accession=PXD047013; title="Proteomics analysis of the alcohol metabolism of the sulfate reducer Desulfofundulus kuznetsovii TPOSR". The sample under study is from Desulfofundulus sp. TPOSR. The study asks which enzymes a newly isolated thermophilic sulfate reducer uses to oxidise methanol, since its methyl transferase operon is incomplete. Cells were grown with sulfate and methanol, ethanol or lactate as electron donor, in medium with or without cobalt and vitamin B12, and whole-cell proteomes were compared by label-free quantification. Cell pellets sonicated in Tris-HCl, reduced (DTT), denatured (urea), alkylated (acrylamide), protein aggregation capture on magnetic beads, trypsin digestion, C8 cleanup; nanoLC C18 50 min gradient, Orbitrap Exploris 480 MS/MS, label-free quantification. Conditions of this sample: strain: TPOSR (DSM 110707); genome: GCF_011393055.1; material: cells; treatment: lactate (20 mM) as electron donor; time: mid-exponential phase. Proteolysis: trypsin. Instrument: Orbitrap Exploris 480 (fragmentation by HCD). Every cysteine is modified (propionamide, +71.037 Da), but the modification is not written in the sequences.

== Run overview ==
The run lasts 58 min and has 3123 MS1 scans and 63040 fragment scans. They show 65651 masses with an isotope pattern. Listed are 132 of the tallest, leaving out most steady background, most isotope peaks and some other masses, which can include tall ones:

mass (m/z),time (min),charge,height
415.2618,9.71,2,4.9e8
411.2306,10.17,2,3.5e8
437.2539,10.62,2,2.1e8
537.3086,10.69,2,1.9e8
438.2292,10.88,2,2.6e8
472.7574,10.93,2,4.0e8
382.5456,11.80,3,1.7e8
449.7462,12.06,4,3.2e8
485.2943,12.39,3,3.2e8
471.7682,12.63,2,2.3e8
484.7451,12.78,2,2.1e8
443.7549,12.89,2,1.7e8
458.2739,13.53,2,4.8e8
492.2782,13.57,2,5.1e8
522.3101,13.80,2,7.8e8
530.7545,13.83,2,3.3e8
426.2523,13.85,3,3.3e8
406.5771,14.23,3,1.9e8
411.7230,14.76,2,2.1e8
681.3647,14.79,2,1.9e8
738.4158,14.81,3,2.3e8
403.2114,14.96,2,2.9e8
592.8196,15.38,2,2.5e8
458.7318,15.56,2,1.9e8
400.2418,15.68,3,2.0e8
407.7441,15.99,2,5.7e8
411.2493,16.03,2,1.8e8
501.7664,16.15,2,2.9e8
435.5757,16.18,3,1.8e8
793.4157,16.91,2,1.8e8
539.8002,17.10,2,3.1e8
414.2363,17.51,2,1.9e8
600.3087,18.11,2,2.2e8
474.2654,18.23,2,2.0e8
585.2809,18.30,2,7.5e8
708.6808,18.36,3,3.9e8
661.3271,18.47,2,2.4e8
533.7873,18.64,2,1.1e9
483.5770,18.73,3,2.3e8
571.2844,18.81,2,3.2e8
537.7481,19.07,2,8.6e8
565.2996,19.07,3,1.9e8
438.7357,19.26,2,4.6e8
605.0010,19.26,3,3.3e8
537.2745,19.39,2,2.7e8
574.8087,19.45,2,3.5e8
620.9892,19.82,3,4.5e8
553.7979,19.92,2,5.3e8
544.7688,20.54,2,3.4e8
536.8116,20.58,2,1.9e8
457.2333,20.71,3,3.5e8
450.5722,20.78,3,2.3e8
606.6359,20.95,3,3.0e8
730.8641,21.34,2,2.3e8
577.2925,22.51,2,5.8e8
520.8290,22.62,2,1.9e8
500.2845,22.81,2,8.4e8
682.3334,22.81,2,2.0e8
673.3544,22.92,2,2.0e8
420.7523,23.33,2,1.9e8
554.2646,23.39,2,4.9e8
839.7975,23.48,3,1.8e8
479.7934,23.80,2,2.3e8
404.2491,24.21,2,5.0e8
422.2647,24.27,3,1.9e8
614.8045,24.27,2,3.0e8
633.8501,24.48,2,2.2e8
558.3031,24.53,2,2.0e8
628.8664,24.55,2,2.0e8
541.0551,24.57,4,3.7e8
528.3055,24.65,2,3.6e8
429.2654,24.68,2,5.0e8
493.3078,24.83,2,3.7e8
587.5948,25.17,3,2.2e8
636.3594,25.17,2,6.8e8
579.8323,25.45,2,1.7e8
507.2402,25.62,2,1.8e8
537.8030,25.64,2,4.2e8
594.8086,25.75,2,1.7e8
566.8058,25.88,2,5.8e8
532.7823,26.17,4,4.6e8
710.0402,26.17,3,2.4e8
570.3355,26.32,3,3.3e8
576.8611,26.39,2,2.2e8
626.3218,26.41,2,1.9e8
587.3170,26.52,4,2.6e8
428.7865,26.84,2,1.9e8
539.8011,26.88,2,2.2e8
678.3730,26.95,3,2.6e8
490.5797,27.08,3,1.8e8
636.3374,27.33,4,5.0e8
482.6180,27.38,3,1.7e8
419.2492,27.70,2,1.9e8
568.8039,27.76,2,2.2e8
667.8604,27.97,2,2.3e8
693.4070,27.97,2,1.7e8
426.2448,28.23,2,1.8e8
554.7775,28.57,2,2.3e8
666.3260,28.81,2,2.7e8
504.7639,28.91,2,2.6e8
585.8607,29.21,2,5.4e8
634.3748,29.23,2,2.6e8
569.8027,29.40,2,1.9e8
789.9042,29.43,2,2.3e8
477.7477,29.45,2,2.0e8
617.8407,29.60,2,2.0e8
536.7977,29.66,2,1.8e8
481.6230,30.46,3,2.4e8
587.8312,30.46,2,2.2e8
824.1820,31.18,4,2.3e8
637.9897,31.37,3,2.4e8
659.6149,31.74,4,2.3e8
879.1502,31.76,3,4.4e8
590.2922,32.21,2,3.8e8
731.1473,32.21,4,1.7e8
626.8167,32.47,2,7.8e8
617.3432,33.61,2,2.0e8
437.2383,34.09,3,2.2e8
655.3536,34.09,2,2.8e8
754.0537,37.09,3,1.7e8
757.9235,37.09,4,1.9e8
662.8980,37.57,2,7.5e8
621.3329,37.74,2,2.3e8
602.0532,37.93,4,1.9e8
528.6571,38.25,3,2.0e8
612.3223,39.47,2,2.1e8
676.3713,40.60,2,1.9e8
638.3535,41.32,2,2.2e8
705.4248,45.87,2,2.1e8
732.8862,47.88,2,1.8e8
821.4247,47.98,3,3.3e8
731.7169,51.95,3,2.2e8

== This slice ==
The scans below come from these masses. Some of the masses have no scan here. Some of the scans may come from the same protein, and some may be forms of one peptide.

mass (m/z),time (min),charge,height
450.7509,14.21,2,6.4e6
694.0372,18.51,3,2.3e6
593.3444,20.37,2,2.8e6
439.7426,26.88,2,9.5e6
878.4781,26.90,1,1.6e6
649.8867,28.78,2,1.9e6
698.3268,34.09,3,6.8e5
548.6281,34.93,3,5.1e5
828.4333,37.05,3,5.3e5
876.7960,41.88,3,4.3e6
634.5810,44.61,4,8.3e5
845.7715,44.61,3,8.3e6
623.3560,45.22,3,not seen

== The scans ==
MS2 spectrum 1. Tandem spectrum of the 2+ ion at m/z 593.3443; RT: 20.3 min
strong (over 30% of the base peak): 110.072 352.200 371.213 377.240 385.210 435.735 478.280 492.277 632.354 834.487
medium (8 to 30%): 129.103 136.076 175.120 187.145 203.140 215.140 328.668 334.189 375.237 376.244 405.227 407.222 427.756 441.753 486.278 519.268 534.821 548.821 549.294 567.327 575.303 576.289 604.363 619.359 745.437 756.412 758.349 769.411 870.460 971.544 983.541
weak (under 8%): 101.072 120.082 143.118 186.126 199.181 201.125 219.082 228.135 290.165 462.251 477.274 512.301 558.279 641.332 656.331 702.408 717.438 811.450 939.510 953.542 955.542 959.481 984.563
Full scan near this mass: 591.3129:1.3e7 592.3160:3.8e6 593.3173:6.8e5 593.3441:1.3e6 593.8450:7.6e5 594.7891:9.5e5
Peaks accounted for: 110.072 -> imm(H); 187.145 -> a2+; 203.140 -> y2+; 215.140 -> b2+; 228.135 -> internal GGI; 334.189 -> b3-H2O+; 352.200 -> b3+; 405.227 -> internal HPAV; 407.222 -> b8++; 435.735 -> b9++; 462.251 -> internal PAVHG; 486.278 -> y10++; 492.277 -> b10++; 519.268 -> internal PAVHGG; 548.821 -> b11++; 567.327 -> y6+; 619.359 -> b6+; 756.412 -> b7+; 834.487 -> y9+; 870.460 -> b9+; 971.544 -> y10+; 983.541 -> b10+
Best hit: TLHPAVHGGILA - high, 99%

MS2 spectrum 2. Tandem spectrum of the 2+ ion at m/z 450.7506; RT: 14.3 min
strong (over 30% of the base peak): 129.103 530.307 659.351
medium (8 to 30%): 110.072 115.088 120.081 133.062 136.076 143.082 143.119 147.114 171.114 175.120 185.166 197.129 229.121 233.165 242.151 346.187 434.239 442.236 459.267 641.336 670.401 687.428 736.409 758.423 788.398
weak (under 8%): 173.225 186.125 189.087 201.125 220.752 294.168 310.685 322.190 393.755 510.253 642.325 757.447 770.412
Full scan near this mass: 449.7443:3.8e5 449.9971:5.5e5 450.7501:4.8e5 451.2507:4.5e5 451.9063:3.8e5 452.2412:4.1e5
Peaks accounted for: 115.088 -> a2+; 143.082 -> b2+; 143.119 -> internal AV-CO; 171.114 -> internal AV; 175.120 -> y1+; 201.125 -> internal VE-CO; 229.121 -> internal VE; 242.151 -> b3+; 346.187 -> y3+; 442.236 -> b5+; 459.267 -> y4+; 530.307 -> y5+; 641.336 -> y6-H2O+; 642.325 -> y6-NH3+; 659.351 -> y6+; 758.423 -> y7+
Best hit: AAVEALGNR - high, 99%

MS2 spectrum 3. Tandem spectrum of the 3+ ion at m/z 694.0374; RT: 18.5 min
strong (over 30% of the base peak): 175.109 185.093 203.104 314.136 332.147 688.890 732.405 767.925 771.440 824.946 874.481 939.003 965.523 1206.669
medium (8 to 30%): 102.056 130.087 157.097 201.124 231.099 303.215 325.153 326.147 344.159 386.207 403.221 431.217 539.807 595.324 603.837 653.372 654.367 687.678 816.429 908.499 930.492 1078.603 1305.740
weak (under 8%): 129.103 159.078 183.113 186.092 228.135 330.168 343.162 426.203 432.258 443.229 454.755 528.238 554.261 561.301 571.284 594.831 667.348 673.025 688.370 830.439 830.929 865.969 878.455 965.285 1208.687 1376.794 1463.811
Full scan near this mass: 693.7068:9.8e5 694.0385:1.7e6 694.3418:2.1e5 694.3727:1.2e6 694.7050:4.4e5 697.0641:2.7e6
Peaks accounted for: 102.056 -> imm(E); 159.078 -> internal AS; 175.109 -> a2+; 185.093 -> b2-H2O+; 203.104 -> b2+; 228.135 -> internal VQ; 231.099 -> internal TE; 303.215 -> y2+; 314.136 -> b3-H2O+; 325.153 -> internal EVN-H2O; 330.168 -> internal TEV; 332.147 -> b3+; 343.162 -> internal EVN; 344.159 -> internal NASA; 386.207 -> internal SAVQ; 403.221 -> a4+; 431.217 -> b4+; 432.258 -> y3+; 454.755 -> y7++; 528.238 -> b5-NH3+; 539.807 -> y9++; 561.301 -> y4+; 594.831 -> y10-H2O++; 595.324 -> y10-NH3++; 603.837 -> y10++; 653.372 -> y11++; 688.890 -> y12++; 732.405 -> y13++; 767.925 -> y14++; 771.440 -> y6+; 816.429 -> y15-NH3++; 824.946 -> y15++; 865.969 -> y16-NH3++; 874.481 -> y16++; 908.499 -> y7+; 930.492 -> y17-NH3++; 939.003 -> y17++; 965.523 -> y8+; 1078.603 -> y9+; 1206.669 -> y10+; 1305.740 -> y11+; 1463.811 -> y13+
Best hit: TTEVNASAVQIGHPIEEKR isolated at M+1 - fairly high, 90%

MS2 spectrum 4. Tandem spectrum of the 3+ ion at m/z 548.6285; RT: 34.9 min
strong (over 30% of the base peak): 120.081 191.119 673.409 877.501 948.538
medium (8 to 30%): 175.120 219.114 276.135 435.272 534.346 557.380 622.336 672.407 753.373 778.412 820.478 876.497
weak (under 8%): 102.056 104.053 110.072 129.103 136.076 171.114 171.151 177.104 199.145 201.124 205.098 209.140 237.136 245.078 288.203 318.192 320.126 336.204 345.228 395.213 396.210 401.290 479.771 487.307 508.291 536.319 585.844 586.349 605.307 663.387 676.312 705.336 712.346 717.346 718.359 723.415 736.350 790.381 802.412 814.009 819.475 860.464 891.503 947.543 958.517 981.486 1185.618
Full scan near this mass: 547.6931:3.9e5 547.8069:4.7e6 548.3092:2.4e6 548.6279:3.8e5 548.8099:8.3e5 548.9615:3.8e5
Peaks accounted for: 102.056 -> imm(E); 104.053 -> imm(M); 110.072 -> imm(H); 136.076 -> imm(Y); 175.120 -> y1+; 209.140 -> a2+; 237.136 -> b2+; 318.192 -> b3-H2O+; 336.204 -> b3+; 345.228 -> y3+; 435.272 -> b4+; 508.291 -> y4+; 534.346 -> b5+; 605.307 -> y10++; 622.336 -> y5+; 663.387 -> b6+; 736.350 -> y6-NH3+; 753.373 -> y6+; 778.412 -> b7+; 891.503 -> b8+; 981.486 -> y8+
Best hit: HVVVVEDIMNYAVR - high, 99%
Likely interfering peptide: FAGFDGVIIR (2+), giving 219.114 -> b2+; 276.135 -> b3+; 288.203 -> y2+; 401.290 -> y3+; 557.380 -> y5+; 672.407 -> y6+; 819.475 -> y7+; 876.497 -> y8+; 947.543 -> y9+

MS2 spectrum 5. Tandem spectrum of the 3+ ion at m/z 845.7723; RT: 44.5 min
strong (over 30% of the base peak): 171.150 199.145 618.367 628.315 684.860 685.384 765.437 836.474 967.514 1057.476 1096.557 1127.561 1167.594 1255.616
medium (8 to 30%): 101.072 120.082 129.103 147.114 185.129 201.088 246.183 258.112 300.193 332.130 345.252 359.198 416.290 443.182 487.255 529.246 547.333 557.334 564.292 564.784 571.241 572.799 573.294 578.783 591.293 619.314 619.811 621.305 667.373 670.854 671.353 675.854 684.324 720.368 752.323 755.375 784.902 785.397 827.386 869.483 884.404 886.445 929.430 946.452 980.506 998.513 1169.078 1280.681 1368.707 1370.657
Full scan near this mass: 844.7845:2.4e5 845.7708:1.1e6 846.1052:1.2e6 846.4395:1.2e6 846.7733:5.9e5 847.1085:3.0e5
Peaks accounted for: 101.072 -> imm(Q); 120.082 -> imm(F); 129.103 -> y1-H2O+; 147.114 -> y1+; 171.150 -> a2+; 185.129 -> internal LA; 199.145 -> b2+; 201.088 -> internal AE; 246.183 -> y2+; 258.112 -> internal EQ; 300.193 -> b3+; 332.130 -> internal AEM; 345.252 -> y3+; 416.290 -> y4+; 443.182 -> internal PSEE; 487.255 -> internal TEKQ; 547.333 -> y5+; 557.334 -> b5+; 564.292 -> b10++; 571.241 -> internal PSEEQ; 618.367 -> y6+; 619.314 -> b11-H2O++; 619.811 -> b11-H2O++ isotope; 628.315 -> b11++; 667.373 -> b6-H2O+; 675.854 -> b12-H2O++; 684.324 -> internal PSEEQL; 684.860 -> b12++; 685.384 -> b6+; 720.368 -> b13++; 765.437 -> y7+; 784.902 -> b14++; 836.474 -> y8+; 869.483 -> b8+; 967.514 -> y9+; 980.506 -> b9-H2O+; 998.513 -> b9+; 1096.557 -> y10+; 1127.561 -> b10+; 1167.594 -> y11+; 1169.078 -> y21++; 1255.616 -> b11+; 1280.681 -> y12+; 1368.707 -> b12+
Best hit: VVTEKQPSEEQLAEMAFAMAVVK - high, 99%

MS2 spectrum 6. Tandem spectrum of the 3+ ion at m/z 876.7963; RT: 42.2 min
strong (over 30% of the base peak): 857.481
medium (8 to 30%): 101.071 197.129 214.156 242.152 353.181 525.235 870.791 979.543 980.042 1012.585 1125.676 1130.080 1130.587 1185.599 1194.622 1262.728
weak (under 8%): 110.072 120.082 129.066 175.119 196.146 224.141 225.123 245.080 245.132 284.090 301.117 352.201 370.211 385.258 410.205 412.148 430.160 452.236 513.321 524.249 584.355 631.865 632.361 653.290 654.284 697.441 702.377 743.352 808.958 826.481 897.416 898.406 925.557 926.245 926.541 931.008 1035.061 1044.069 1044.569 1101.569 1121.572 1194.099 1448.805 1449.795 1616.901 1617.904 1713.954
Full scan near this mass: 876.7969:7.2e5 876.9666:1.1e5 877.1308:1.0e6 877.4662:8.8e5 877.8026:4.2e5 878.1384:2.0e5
Peaks accounted for: 101.071 -> a1+; 110.072 -> imm(H); 120.082 -> imm(F); 175.119 -> y1+; 214.156 -> a2+; 224.141 -> b2-H2O+; 225.123 -> b2-NH3+; 242.152 -> b2+; 245.080 -> internal DE; 245.132 -> internal PF; 301.117 -> internal QGD; 352.201 -> b3-H2O+; 353.181 -> b3-NH3+; 370.211 -> b3+; 385.258 -> y3+; 410.205 -> b4-NH3+; 430.160 -> internal QGDE; 513.321 -> y4+; 524.249 -> b5-H2O+; 525.235 -> b5-NH3+; 584.355 -> y5+; 631.865 -> y11++; 632.361 -> y11++ isotope; 653.290 -> b6-H2O+; 654.284 -> b6-NH3+; 697.441 -> y6+; 702.377 -> internal PPAWHI; 743.352 -> b13-H2O++; 808.958 -> y14++; 826.481 -> y7+; 857.481 -> y15++; 870.791 -> prec-H2O+++; 897.416 -> b8-H2O+; 898.406 -> b8-NH3+; 925.557 -> y8+; 931.008 -> y16++; 979.543 -> y17++; 980.042 -> y17++ isotope; 1012.585 -> y9+; 1035.061 -> y18-H2O++; 1044.069 -> y18++; 1044.569 -> y18++ isotope; 1101.569 -> y19++; 1121.572 -> y20-NH3++; 1125.676 -> y10+; 1130.080 -> y20++; 1130.587 -> y20++ isotope; 1185.599 -> y21-NH3++; 1194.099 -> y21++; 1262.728 -> y11+; 1448.805 -> y12+; 1616.901 -> y14+; 1617.904 -> y14+ isotope; 1713.954 -> y15+
Best hit: QIQGDEPFPPAWHISVELAQPLR - high, 99%

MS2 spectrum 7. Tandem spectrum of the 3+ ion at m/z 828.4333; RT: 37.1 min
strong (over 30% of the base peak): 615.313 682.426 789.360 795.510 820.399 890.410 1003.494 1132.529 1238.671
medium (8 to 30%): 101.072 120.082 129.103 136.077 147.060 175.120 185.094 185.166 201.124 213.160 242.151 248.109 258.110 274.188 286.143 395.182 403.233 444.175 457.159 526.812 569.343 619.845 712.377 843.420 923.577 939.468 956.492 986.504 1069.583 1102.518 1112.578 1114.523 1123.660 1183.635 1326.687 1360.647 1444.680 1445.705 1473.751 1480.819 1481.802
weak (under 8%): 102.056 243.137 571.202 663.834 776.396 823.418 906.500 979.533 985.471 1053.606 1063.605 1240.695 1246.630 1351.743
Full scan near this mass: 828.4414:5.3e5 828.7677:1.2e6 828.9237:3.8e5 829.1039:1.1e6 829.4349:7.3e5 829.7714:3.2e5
Peaks accounted for: 101.072 -> imm(Q); 102.056 -> imm(E); 175.120 -> y1+; 242.151 -> internal IQ; 243.137 -> internal LE; 258.110 -> internal QE; 274.188 -> y2+; 395.182 -> y6++; 403.233 -> y3+; 444.175 -> internal QEAD; 526.812 -> b10++; 569.343 -> b6+; 615.313 -> y5+; 619.845 -> b12++; 682.426 -> b7+; 789.360 -> y6+; 795.510 -> b8+; 890.410 -> y7+; 923.577 -> b9+; 985.471 -> y8-H2O+; 1003.494 -> y8+; 1114.523 -> y9-H2O+; 1123.660 -> b11+; 1132.529 -> y9+; 1238.671 -> b12+; 1360.647 -> y11+; 1480.819 -> b14+
Best hit: KVNGGLLIQEADLELTCPDEVR - high, 99%

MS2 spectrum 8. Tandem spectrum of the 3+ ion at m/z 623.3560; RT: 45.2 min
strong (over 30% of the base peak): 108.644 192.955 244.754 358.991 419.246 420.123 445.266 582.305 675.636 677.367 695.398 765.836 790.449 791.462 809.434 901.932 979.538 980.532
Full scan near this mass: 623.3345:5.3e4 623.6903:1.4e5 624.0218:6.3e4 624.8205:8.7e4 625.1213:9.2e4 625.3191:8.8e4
Peaks accounted for: 419.246 -> y3+; 445.266 -> b8++; 582.305 -> y4+; 677.367 -> b6+; 695.398 -> y5+; 790.449 -> b7+; 809.434 -> y6+; 979.538 -> y8+
Best hit: HITPIDIVAVNLYPFR - fairly high, 90%

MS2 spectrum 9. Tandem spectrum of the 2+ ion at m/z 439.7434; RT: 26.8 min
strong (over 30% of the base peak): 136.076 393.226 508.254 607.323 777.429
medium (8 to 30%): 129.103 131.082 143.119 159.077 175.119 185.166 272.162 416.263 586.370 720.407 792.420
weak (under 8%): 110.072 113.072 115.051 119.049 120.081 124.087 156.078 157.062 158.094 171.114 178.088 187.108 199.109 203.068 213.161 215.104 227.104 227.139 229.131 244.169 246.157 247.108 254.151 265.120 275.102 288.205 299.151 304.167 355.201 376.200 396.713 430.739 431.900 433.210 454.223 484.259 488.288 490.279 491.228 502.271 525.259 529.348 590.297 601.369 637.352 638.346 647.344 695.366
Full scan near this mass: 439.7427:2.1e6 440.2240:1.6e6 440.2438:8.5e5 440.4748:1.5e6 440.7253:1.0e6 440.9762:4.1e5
Peaks accounted for: 120.081 -> imm(F); 131.082 -> a2+; 143.119 -> internal GL-CO; 158.094 -> y1-NH3+; 159.077 -> b2+; 171.114 -> internal GL; 175.119 -> y1+; 185.166 -> internal LV-CO; 187.108 -> internal VD-CO; 213.161 -> internal LV; 215.104 -> internal VD; 229.131 -> y2-NH3+; 244.169 -> a3+; 246.157 -> y2+; 254.151 -> b3-H2O+; 272.162 -> b3+; 304.167 -> y5++; 376.200 -> y3-NH3+; 393.226 -> y3+; 430.739 -> prec-H2O++; 433.210 -> internal VDFA; 491.228 -> y4-NH3+; 508.254 -> y4+; 590.297 -> y5-NH3+; 607.323 -> y5+; 720.407 -> y6+; 777.429 -> y7+
Best hit: TGLVDFAR - high, 99%

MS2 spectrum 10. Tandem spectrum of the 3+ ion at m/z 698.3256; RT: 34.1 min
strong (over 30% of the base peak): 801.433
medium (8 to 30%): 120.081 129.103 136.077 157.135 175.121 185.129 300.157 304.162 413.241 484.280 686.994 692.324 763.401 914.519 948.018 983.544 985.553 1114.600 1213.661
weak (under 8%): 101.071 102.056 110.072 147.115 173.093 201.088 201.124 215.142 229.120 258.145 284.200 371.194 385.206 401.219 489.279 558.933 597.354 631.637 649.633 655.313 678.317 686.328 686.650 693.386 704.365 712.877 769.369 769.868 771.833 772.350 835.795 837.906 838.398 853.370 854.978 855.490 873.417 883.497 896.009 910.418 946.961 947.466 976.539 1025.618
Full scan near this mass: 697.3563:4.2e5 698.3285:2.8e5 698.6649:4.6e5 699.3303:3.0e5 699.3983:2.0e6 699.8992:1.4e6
Peaks accounted for: 101.071 -> imm(Q); 102.056 -> a1+; 110.072 -> imm(H); 120.081 -> imm(F); 129.103 -> y1-H2O+; 136.077 -> imm(Y); 147.115 -> y1+; 173.093 -> a2+; 201.088 -> b2+; 258.145 -> y2-NH3+; 631.637 -> y17+++; 655.313 -> y18+++; 692.324 -> prec-H2O+++; 693.386 -> y6+; 769.369 -> y14++; 769.868 -> y14++ isotope; 771.833 -> b15++; 837.906 -> y15++; 853.370 -> b16++; 873.417 -> y16++; 946.961 -> y17++; 947.466 -> y17++ isotope
Best hit: EAFAHTAAYDTAIAAYLQK with a calcium ion in place of two protons (+37.947 Da); the site is not settled - low, 40%

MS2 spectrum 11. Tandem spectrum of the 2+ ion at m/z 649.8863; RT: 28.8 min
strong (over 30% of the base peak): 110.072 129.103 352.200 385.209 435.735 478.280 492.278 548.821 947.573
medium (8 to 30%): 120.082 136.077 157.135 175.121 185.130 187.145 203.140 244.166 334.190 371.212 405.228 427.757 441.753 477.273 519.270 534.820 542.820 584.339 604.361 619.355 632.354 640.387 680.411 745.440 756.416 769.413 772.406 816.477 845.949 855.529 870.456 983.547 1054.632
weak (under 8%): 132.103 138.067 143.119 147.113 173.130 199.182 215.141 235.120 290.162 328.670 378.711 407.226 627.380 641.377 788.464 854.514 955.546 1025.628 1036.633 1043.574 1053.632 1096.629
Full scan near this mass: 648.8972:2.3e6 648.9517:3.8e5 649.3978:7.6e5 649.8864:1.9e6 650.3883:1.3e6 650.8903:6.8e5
Compared with scan 1, this peptide measures about 113.08 Da heavier. Recurring here: scan 1's b6+, b7+, b8++, b9+, b9++, b10+, b10++ and b11++. Moved by the same mass, divided by the ion's charge: scan 1's y6+ to 680.411 (y7+ here), y9+ to 947.573 (y10+ here), y10++ to 542.820 (y11++ here).
Peaks accounted for: 110.072 -> imm(H); 132.103 -> y1+; 185.130 -> y2-H2O+; 187.145 -> a2+; 203.140 -> y2+; 215.141 -> b2+; 235.120 -> internal HP; 334.190 -> b3-H2O+; 352.200 -> b3+; 378.711 -> b7++; 405.228 -> internal HPAV; 407.226 -> b8++; 435.735 -> b9++; 492.278 -> b10++; 519.270 -> internal PAVHGG; 542.820 -> y11++; 548.821 -> b11++; 584.339 -> b12++; 619.355 -> b6+; 641.377 -> prec-NH3++; 680.411 -> y7+; 756.416 -> b7+; 870.456 -> b9+; 947.573 -> y10+; 955.546 -> a10+; 983.547 -> b10+; 1096.629 -> b11+
Best hit: TLHPAVHGGILAL - high, 99%

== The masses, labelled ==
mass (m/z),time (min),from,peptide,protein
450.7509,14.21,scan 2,AAVEALGNR,L-fuculose-phosphate aldolase (A0A1M6EJD1)
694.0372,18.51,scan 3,TTEVNASAVQIGHPIEEKR isolated at M+1,-
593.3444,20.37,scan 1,TLHPAVHGGILA,purH
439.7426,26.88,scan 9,TGLVDFAR,purH
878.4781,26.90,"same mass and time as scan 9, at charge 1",TGLVDFAR,purH
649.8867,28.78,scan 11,TLHPAVHGGILAL,purH
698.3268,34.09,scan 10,EAFAHTAAYDTAIAAYLQK with a calcium ion in place of two protons (+37.947 Da); the site is not settled (only a guess),"purH, if the peptide is right"
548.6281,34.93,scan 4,HVVVVEDIMNYAVR,MoxR-like ATPase (A0A1M6ALU6)
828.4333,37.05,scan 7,KVNGGLLIQEADLELTCPDEVR,purH
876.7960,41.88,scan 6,QIQGDEPFPPAWHISVELAQPLR,purH
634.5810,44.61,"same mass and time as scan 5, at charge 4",VVTEKQPSEEQLAEMAFAMAVVK,purH
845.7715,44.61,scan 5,VVTEKQPSEEQLAEMAFAMAVVK,purH
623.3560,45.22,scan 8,HITPIDIVAVNLYPFR,purH

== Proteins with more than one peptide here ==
- Scans 1, 5, 6, 7, 8, 9 and 11: 7 peptides of Bifunctional purine biosynthesis protein PurH (purH, A0A1M6IV41, Desulfofundulus thermosubterraneus). These scans cover residues 11-18, 63-75, 88-103, 189-211 and 365-409 of its 510 residues. Scan 10 may belong here too.